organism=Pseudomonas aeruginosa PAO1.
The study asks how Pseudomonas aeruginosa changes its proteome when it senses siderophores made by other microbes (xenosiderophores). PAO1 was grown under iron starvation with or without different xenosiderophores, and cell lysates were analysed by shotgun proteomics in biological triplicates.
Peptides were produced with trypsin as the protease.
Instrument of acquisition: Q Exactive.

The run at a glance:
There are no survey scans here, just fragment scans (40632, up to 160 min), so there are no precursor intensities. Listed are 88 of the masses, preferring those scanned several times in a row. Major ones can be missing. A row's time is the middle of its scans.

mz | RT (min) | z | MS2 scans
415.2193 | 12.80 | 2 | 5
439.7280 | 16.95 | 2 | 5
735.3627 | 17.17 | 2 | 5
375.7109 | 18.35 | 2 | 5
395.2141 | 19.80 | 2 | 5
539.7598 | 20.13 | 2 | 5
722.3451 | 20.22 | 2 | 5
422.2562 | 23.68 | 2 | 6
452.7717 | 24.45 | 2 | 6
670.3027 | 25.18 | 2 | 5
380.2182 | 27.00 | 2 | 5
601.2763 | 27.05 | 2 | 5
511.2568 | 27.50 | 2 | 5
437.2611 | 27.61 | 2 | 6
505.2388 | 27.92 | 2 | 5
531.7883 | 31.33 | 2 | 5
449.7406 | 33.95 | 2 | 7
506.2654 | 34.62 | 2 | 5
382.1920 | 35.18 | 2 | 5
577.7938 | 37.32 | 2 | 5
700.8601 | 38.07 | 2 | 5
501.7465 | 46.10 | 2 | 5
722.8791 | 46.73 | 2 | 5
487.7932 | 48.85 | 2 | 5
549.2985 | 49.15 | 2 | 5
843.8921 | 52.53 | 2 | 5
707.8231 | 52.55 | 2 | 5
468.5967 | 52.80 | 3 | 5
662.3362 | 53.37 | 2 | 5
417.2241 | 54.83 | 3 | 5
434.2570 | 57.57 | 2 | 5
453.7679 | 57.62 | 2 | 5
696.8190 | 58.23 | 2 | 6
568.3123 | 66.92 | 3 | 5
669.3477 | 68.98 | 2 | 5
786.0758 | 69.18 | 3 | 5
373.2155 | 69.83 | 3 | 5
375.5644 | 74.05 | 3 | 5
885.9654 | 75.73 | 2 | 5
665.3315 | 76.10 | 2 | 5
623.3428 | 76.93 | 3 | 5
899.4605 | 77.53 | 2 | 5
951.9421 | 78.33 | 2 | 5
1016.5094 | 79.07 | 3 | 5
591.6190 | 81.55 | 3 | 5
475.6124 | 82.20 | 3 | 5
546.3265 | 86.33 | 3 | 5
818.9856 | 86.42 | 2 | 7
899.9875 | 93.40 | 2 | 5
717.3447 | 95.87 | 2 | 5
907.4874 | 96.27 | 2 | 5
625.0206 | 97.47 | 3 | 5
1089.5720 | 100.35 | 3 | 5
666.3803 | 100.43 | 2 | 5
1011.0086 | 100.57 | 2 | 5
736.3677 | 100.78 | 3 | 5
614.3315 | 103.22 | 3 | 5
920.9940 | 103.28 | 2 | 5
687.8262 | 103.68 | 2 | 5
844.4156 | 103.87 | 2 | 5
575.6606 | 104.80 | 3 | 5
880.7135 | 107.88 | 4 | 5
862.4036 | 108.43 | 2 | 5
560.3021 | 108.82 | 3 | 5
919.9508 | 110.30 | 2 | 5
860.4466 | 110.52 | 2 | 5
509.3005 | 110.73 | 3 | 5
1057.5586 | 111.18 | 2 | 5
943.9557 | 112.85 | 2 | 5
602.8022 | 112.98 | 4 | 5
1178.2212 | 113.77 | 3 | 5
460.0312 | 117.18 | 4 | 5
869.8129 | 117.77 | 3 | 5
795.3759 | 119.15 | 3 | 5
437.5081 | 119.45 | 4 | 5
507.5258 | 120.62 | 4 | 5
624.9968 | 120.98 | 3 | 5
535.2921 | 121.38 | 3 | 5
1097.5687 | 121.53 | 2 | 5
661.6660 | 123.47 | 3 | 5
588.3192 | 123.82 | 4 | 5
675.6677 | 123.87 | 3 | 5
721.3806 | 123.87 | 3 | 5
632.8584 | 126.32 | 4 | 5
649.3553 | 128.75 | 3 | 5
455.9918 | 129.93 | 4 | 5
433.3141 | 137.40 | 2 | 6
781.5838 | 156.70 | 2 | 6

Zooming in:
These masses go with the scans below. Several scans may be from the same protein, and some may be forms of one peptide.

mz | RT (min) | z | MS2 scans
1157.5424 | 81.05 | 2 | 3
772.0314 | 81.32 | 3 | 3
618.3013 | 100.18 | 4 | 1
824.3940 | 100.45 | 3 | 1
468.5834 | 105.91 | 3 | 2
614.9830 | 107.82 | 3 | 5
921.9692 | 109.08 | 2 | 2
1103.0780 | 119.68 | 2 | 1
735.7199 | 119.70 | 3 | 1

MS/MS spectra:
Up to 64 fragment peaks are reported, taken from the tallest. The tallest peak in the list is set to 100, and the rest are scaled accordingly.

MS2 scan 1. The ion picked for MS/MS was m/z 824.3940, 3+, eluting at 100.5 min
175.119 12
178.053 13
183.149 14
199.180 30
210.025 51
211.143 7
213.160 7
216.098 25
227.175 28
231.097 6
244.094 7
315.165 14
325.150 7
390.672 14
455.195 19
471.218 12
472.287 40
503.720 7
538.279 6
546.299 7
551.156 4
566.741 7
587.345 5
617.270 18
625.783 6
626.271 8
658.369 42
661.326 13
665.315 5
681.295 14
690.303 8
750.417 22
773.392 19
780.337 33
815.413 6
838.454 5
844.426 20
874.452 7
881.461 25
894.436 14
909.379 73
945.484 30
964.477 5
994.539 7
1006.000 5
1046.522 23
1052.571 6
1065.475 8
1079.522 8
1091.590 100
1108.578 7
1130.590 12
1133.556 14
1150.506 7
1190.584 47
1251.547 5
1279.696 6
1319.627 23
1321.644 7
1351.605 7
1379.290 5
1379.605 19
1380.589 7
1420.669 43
What it could be:
* RGHNEADEPSGTQPLMYQQIAK selected as M+1: 95%
Protein: 2-oxoglutarate dehydrogenase E1 component (sucA, Q9I3D3)
Fragment matches:
175.119 12 unknown
178.053 13 unknown
183.149 14 unknown
199.180 30 unknown
210.025 51 unknown
211.143 7 unknown
213.160 7 unknown
216.098 25 unknown
227.175 28 unknown
231.097 6 unknown
244.094 7 unknown
315.165 14 unknown
325.150 7 unknown
390.672 14 b7++
455.195 19 b8++
471.218 12 PSGTQ internal
472.287 40 unknown
503.720 7 b9++
538.279 6 unknown
546.299 7 y9++
551.156 4 unknown
566.741 7 b11-H2O++
587.345 5 y5
617.270 18 b12-H2O++
625.783 6 unknown
626.271 8 b12++
658.369 42 unknown
661.326 13 unknown
665.315 5 b6
681.295 14 b13-H2O++
690.303 8 b13++
750.417 22 y6
773.392 19 unknown
780.337 33 b7
815.413 6 unknown
838.454 5 unknown
844.426 20 unknown
874.452 7 unknown
881.461 25 y7
894.436 14 y16-H2O++
909.379 73 b8
945.484 30 unknown
964.477 5 unknown
994.539 7 y8
1006.000 5 unknown
1046.522 23 unknown
1052.571 6 unknown
1065.475 8 unknown
1079.522 8 unknown
1091.590 100 y9
1108.578 7 unknown
1130.590 12 unknown
1133.556 14 unknown
1150.506 7 b11
1190.584 47 unknown
1251.547 5 b12
1279.696 6 unknown
1319.627 23 unknown
1321.644 7 unknown
1351.605 7 a13
1379.290 5 unknown
1379.605 19 b13
1380.589 7 unknown
1420.669 43 unknown

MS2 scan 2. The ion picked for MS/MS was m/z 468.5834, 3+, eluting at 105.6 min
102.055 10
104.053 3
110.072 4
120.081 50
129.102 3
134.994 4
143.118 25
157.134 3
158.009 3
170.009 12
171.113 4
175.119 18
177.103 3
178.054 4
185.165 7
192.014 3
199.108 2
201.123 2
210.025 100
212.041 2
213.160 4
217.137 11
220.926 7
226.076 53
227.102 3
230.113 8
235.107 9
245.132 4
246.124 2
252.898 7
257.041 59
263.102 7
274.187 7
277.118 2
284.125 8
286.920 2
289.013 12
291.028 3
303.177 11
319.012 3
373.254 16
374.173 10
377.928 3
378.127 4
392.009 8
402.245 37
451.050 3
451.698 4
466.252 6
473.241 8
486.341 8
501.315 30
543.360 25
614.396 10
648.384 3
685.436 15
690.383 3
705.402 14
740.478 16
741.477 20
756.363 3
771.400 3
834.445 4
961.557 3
What it could be:
* MLEVPEGFVVQR: 99%
Protein: 2-oxoglutarate dehydrogenase E1 component (sucA, Q9I3D3)
Fragment matches:
102.055 10 Imm-E
104.053 3 Imm-M
110.072 4 unknown
120.081 50 Imm-F
129.102 3 unknown
134.994 4 unknown
143.118 25 unknown
157.134 3 unknown
158.009 3 unknown
170.009 12 unknown
171.113 4 unknown
175.119 18 y1
177.103 3 unknown
178.054 4 unknown
185.165 7 unknown
192.014 3 unknown
199.108 2 unknown
201.123 2 unknown
210.025 100 unknown
212.041 2 unknown
213.160 4 unknown
217.137 11 a2
220.926 7 unknown
226.076 53 unknown
227.102 3 unknown
230.113 8 unknown
235.107 9 unknown
245.132 4 b2
246.124 2 unknown
252.898 7 unknown
257.041 59 unknown
263.102 7 unknown
274.187 7 unknown
277.118 2 unknown
284.125 8 PEG internal
286.920 2 unknown
289.013 12 unknown
291.028 3 unknown
303.177 11 y2
319.012 3 unknown
373.254 16 unknown
374.173 10 b3
377.928 3 unknown
378.127 4 unknown
392.009 8 unknown
402.245 37 y3
451.050 3 unknown
451.698 4 unknown
466.252 6 y8++
473.241 8 b4
486.341 8 unknown
501.315 30 y4
543.360 25 unknown
614.396 10 unknown
648.384 3 y5
685.436 15 unknown
690.383 3 unknown
705.402 14 y6
740.478 16 unknown
741.477 20 unknown
756.363 3 b7
771.400 3 unknown
834.445 4 y7
961.557 3 unknown
Probable co-eluting peptide: VLTQFEAAGLVVR/3 at m/z 468.27, with 213.160 b2 | 274.187 y2 | 373.254 y3 | 486.341 y4 | 543.360 y5 | 614.396 y6 | 685.436 y7

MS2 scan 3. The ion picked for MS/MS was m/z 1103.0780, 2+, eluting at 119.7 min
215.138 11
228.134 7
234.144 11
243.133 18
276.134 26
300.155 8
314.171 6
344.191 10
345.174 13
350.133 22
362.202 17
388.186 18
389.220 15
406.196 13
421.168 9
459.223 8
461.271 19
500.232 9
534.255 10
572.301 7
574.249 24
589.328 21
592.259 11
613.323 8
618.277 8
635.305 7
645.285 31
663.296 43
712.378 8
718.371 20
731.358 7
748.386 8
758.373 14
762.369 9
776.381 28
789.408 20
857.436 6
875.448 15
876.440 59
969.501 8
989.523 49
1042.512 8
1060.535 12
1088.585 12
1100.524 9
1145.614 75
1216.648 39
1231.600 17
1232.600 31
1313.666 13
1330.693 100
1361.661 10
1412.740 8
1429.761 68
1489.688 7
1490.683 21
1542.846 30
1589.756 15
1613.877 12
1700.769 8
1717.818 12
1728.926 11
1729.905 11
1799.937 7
What it could be:
* ELYADALVNAGVLSAEQVQSK: 99%
Protein: 2-oxoglutarate dehydrogenase E1 component (sucA, Q9I3D3)
Fragment matches:
215.138 11 a2
228.134 7 QV internal
234.144 11 y2
243.133 18 b2
276.134 26 unknown
300.155 8 DAL internal
314.171 6 unknown
344.191 10 y3-H2O
345.174 13 y3-NH3
350.133 22 YAD internal
362.202 17 y3
388.186 18 b3-H2O
389.220 15 unknown
406.196 13 b3
421.168 9 YADA internal
459.223 8 b4-H2O
461.271 19 y4
500.232 9 unknown
534.255 10 unknown
572.301 7 y5-NH3
574.249 24 b5-H2O
589.328 21 y5
592.259 11 b5
613.323 8 unknown
618.277 8 unknown
635.305 7 a6
645.285 31 b6-H2O
663.296 43 b6
712.378 8 unknown
718.371 20 y6
731.358 7 unknown
748.386 8 a7
758.373 14 b7-H2O
762.369 9 unknown
776.381 28 b7
789.408 20 y7
857.436 6 b8-H2O
875.448 15 b8
876.440 59 y8
969.501 8 unknown
989.523 49 y9
1042.512 8 b10-H2O
1060.535 12 b10
1088.585 12 y10
1100.524 9 b11-NH3
1145.614 75 y11
1216.648 39 y12
1231.600 17 unknown
1232.600 31 unknown
1313.666 13 y13-NH3
1330.693 100 y13
1361.661 10 unknown
1412.740 8 y14-NH3
1429.761 68 y14
1489.688 7 unknown
1490.683 21 unknown
1542.846 30 y15
1589.756 15 unknown
1613.877 12 y16
1700.769 8 unknown
1717.818 12 unknown
1728.926 11 unknown
1729.905 11 unknown
1799.937 7 y18

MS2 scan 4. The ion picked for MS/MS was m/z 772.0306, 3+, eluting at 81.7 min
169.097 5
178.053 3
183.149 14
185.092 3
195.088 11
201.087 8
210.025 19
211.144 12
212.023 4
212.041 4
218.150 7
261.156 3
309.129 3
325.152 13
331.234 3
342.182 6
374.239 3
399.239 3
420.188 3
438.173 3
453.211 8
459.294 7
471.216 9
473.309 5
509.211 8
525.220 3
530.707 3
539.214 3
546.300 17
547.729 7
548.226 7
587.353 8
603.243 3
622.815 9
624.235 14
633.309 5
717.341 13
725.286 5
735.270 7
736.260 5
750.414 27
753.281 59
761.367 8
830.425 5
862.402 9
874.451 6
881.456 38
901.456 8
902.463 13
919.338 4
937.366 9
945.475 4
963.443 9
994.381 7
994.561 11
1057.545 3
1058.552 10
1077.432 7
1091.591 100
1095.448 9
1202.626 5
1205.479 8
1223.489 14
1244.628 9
What it could be:
* GHNEADEPSGTQPLMYQQIAK: 99%
Protein: 2-oxoglutarate dehydrogenase E1 component (sucA, Q9I3D3)
Fragment matches:
169.097 5 unknown
178.053 3 unknown
183.149 14 PL-CO internal
185.092 3 PS internal
195.088 11 b2
201.087 8 EA internal
210.025 19 unknown
211.144 12 PL internal
212.023 4 unknown
212.041 4 unknown
218.150 7 y2
261.156 3 unknown
309.129 3 b3
325.152 13 unknown
331.234 3 y3
342.182 6 unknown
374.239 3 unknown
399.239 3 unknown
420.188 3 YQQ internal
438.173 3 b4
453.211 8 unknown
459.294 7 y4
471.216 9 unknown
473.309 5 unknown
509.211 8 b5
525.220 3 unknown
530.707 3 unknown
539.214 3 b11-H2O++
546.300 17 y9++
547.729 7 unknown
548.226 7 b11++
587.353 8 y5
603.243 3 b12-H2O++
622.815 9 unknown
624.235 14 b6
633.309 5 PLMYQ internal
717.341 13 unknown
725.286 5 a7
735.270 7 b7-H2O
736.260 5 b7-NH3
750.414 27 y6
753.281 59 b7
761.367 8 PLMYQQ internal
830.425 5 unknown
862.402 9 unknown
874.451 6 unknown
881.456 38 y7
901.456 8 unknown
902.463 13 unknown
919.338 4 unknown
937.366 9 b9
945.475 4 unknown
963.443 9 unknown
994.381 7 b10
994.561 11 unknown
1057.545 3 unknown
1058.552 10 unknown
1077.432 7 b11-H2O
1091.591 100 y9
1095.448 9 unknown
1202.626 5 y10-NH3
1205.479 8 b12-H2O
1223.489 14 b12
1244.628 9 unknown

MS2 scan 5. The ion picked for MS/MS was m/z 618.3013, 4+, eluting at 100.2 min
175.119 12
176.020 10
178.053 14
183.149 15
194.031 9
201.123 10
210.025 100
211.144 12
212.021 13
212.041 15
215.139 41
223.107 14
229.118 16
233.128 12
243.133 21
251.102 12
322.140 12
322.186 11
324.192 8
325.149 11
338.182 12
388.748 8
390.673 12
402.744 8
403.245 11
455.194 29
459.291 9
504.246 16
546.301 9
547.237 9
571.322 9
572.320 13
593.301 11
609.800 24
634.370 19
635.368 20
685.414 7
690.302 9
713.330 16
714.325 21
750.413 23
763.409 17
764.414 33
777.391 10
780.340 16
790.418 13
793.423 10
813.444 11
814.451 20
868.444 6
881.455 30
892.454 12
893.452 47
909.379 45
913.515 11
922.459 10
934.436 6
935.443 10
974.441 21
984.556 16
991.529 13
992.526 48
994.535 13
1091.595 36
Against scan 4, this peptide measures about 156.11 Da heavier. Shared peaks include that scan's y4, y6, y7, y9 and y9++. Shifted by that mass: that scan's b6 to 780.340 (b7 here), b7 to 909.379 (b8 here).
What it could be:
* RGHNEADEPSGTQPLMYQQIAK: 90%
Protein: 2-oxoglutarate dehydrogenase E1 component (sucA, Q9I3D3)
Fragment matches:
175.119 12 unknown
176.020 10 unknown
178.053 14 unknown
183.149 15 unknown
194.031 9 unknown
201.123 10 y2-NH3
210.025 100 unknown
211.144 12 unknown
212.021 13 unknown
212.041 15 unknown
215.139 41 unknown
223.107 14 unknown
229.118 16 unknown
233.128 12 unknown
243.133 21 unknown
251.102 12 unknown
322.140 12 unknown
322.186 11 unknown
324.192 8 unknown
325.149 11 unknown
338.182 12 unknown
388.748 8 unknown
390.673 12 b7++
402.744 8 unknown
403.245 11 unknown
455.194 29 b8++
459.291 9 y4
504.246 16 unknown
546.301 9 y9++
547.237 9 b10++
571.322 9 unknown
572.320 13 unknown
593.301 11 unknown
609.800 24 unknown
634.370 19 unknown
635.368 20 unknown
685.414 7 unknown
690.302 9 b13++
713.330 16 unknown
714.325 21 unknown
750.413 23 y6
763.409 17 unknown
764.414 33 unknown
777.391 10 unknown
780.340 16 b7
790.418 13 unknown
793.423 10 unknown
813.444 11 unknown
814.451 20 unknown
868.444 6 unknown
881.455 30 y7
892.454 12 unknown
893.452 47 unknown
909.379 45 b8
913.515 11 unknown
922.459 10 unknown
934.436 6 unknown
935.443 10 unknown
974.441 21 unknown
984.556 16 unknown
991.529 13 unknown
992.526 48 unknown
994.535 13 y8
1091.595 36 y9

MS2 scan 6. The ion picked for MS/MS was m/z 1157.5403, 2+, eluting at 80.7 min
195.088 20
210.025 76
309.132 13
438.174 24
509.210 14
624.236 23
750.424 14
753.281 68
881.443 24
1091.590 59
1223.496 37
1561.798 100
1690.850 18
The same neutral mass as scan 4, at another charge. Shared peaks include scan 4's b4, b5, b6, b7, b12, y6, y7 and y9.
What it could be:
* GHNEADEPSGTQPLMYQQIAK: 90%
Protein: 2-oxoglutarate dehydrogenase E1 component (sucA, Q9I3D3)
Fragment matches:
195.088 20 b2
210.025 76 unknown
309.132 13 b3
438.174 24 b4
509.210 14 b5
624.236 23 b6
750.424 14 y6
753.281 68 b7
881.443 24 y7
1091.590 59 y9
1223.496 37 b12
1561.798 100 y14
1690.850 18 y15

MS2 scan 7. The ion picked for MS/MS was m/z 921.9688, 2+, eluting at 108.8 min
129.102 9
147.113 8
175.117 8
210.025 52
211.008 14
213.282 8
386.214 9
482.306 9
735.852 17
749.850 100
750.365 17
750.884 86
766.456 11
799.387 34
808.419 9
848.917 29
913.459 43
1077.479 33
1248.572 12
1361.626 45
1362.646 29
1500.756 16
What it could be:
* IDDYRDALDNGLHVVK: 90%
Protein: 2-oxoglutarate dehydrogenase E1 component (sucA, Q9I3D3)
Fragment matches:
129.102 9 y1-H2O
147.113 8 y1
175.117 8 unknown
210.025 52 unknown
211.008 14 unknown
213.282 8 unknown
386.214 9 unknown
482.306 9 y4
735.852 17 unknown
749.850 100 b13++
750.365 17 unknown
750.884 86 unknown
766.456 11 y7
799.387 34 b14++
808.419 9 unknown
848.917 29 b15++
913.459 43 prec-NH3++
1077.479 33 b9
1248.572 12 b11
1361.626 45 b12
1362.646 29 unknown
1500.756 16 unknown

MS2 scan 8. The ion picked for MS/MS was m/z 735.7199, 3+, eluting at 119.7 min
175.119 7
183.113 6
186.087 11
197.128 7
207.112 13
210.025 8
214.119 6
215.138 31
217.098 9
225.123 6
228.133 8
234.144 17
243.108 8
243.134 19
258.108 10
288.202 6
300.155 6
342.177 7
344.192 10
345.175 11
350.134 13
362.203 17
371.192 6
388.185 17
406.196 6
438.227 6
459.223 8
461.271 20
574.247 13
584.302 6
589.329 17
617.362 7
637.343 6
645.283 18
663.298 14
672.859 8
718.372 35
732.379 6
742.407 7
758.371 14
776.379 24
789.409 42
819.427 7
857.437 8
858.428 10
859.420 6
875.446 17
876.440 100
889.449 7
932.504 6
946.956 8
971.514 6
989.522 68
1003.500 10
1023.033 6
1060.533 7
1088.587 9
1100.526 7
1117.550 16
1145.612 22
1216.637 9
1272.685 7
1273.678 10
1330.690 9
The same neutral mass as scan 3, at another charge and at about the same time. Shared peaks include scan 3's y5, y6, y7, y8, y9, y10, y11 and y13.
What it could be:
* ELYADALVNAGVLSAEQVQSK: 99%
Protein: 2-oxoglutarate dehydrogenase E1 component (sucA, Q9I3D3)
Fragment matches:
175.119 7 unknown
183.113 6 unknown
186.087 11 NA internal
197.128 7 unknown
207.112 13 unknown
210.025 8 unknown
214.119 6 VN internal
215.138 31 a2
217.098 9 unknown
225.123 6 b2-H2O
228.133 8 QV internal
234.144 17 y2
243.108 8 NAG internal
243.134 19 b2
258.108 10 EQ internal
288.202 6 unknown
300.155 6 DAL internal
342.177 7 VNAG internal
344.192 10 y3-H2O
345.175 11 y3-NH3
350.134 13 YAD internal
362.203 17 y3
371.192 6 ADAL internal
388.185 17 b3-H2O
406.196 6 b3
438.227 6 unknown
459.223 8 b4-H2O
461.271 20 y4
574.247 13 b5-H2O
584.302 6 unknown
589.329 17 y5
617.362 7 unknown
637.343 6 unknown
645.283 18 b6-H2O
663.298 14 b6
672.859 8 unknown
718.372 35 y6
732.379 6 unknown
742.407 7 unknown
758.371 14 b7-H2O
776.379 24 b7
789.409 42 y7
819.427 7 unknown
857.437 8 b8-H2O
858.428 10 y8-H2O
859.420 6 y8-NH3
875.446 17 b8
876.440 100 y8
889.449 7 unknown
932.504 6 unknown
946.956 8 unknown
971.514 6 y9-H2O
989.522 68 y9
1003.500 10 unknown
1023.033 6 unknown
1060.533 7 b10
1088.587 9 y10
1100.526 7 b11-NH3
1117.550 16 b11
1145.612 22 y11
1216.637 9 unknown
1272.685 7 unknown
1273.678 10 unknown
1330.690 9 y13

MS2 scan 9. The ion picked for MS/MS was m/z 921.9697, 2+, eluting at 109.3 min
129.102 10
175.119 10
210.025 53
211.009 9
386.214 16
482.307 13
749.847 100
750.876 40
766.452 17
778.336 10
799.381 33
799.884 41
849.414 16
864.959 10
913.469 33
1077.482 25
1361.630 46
The same precursor as scan 7 and at about the same time. The peaks in common include scan 7's b9, b12, b13++, b14++, y4 and y7.
What it could be:
* IDDYRDALDNGLHVVK: 90%
Protein: 2-oxoglutarate dehydrogenase E1 component (sucA, Q9I3D3)
Fragment matches:
129.102 10 y1-H2O
175.119 10 unknown
210.025 53 unknown
211.009 9 unknown
386.214 16 unknown
482.307 13 y4
749.847 100 b13++
750.876 40 unknown
766.452 17 y7
778.336 10 b6
799.381 33 b14++
799.884 41 b14++ M+1
849.414 16 unknown
864.959 10 unknown
913.469 33 unknown
1077.482 25 b9
1361.630 46 b12

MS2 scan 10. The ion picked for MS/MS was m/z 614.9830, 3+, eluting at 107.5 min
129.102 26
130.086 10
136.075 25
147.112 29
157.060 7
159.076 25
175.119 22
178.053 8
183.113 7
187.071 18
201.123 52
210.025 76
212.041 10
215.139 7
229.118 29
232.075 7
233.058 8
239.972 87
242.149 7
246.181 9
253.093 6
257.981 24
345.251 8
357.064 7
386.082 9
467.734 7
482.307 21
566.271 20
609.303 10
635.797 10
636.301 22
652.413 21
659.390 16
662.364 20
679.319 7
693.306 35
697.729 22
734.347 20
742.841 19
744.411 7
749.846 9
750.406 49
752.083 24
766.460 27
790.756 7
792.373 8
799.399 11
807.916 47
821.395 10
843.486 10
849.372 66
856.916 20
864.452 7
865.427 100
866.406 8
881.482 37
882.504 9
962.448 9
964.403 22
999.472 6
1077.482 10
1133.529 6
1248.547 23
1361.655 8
The same neutral mass as scan 9, in a different charge state, but 2 min earlier. Shared peaks include scan 9's b9, b13++, y4 and y7.
What it could be:
* IDDYRDALDNGLHVVK: 99%
Protein: 2-oxoglutarate dehydrogenase E1 component (sucA, Q9I3D3)
Fragment matches:
129.102 26 y1-H2O
130.086 10 y1-NH3
136.075 25 Imm-Y
147.112 29 y1
157.060 7 unknown
159.076 25 DA-CO internal
175.119 22 unknown
178.053 8 unknown
183.113 7 unknown
187.071 18 DA internal
201.123 52 a2
210.025 76 unknown
212.041 10 unknown
215.139 7 unknown
229.118 29 b2
232.075 7 unknown
233.058 8 unknown
239.972 87 unknown
242.149 7 unknown
246.181 9 y2
253.093 6 unknown
257.981 24 unknown
345.251 8 y3
357.064 7 unknown
386.082 9 unknown
467.734 7 unknown
482.307 21 y4
566.271 20 unknown
609.303 10 prec-NH3+++
635.797 10 unknown
636.301 22 unknown
652.413 21 y6
659.390 16 unknown
662.364 20 unknown
679.319 7 unknown
693.306 35 unknown
697.729 22 unknown
734.347 20 unknown
742.841 19 unknown
744.411 7 unknown
749.846 9 b13++
750.406 49 y13++
752.083 24 unknown
766.460 27 y7
790.756 7 unknown
792.373 8 unknown
799.399 11 unknown
807.916 47 y14++
821.395 10 unknown
843.486 10 unknown
849.372 66 b7
856.916 20 y15-NH3++
864.452 7 y8-NH3
865.427 100 y15++
866.406 8 unknown
881.482 37 y8
882.504 9 unknown
962.448 9 b8
964.403 22 unknown
999.472 6 unknown
1077.482 10 b9
1133.529 6 unknown
1248.547 23 b11
1361.655 8 unknown

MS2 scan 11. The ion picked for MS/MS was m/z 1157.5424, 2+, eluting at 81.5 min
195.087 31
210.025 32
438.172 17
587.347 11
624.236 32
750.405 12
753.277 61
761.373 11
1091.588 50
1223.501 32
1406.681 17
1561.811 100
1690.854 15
Same neutral mass as scan 4, in a different charge state and at about the same time. Recurring here: that scan's b2, b4, b6, b7, b12, y5, y6 and y9.
What it could be:
* GHNEADEPSGTQPLMYQQIAK: 90%
Protein: 2-oxoglutarate dehydrogenase E1 component (sucA, Q9I3D3)
Fragment matches:
195.087 31 b2
210.025 32 unknown
438.172 17 b4
587.347 11 y5
624.236 32 b6
750.405 12 y6
753.277 61 b7
761.373 11 unknown
1091.588 50 y9
1223.501 32 b12
1406.681 17 unknown
1561.811 100 y14
1690.854 15 y15

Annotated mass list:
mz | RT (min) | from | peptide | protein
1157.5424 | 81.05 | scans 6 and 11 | GHNEADEPSGTQPLMYQQIAK | sucA
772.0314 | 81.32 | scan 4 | GHNEADEPSGTQPLMYQQIAK | sucA
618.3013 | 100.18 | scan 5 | RGHNEADEPSGTQPLMYQQIAK | sucA
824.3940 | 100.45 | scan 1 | RGHNEADEPSGTQPLMYQQIAK selected as M+1 | sucA
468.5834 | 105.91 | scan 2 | MLEVPEGFVVQR | sucA
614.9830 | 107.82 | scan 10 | IDDYRDALDNGLHVVK | sucA
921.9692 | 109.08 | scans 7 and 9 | IDDYRDALDNGLHVVK | sucA
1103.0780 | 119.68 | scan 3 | ELYADALVNAGVLSAEQVQSK | sucA
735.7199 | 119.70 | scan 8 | ELYADALVNAGVLSAEQVQSK | sucA

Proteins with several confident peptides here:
- Scans 1, 2, 3, 4, 5, 6, 7, 8, 9, 10 and 11: 5 peptides of 2-oxoglutarate dehydrogenase E1 component (sucA, Q9I3D3). These scans cover residues 464-485, 491-527 and 569-580 of its 943 residues.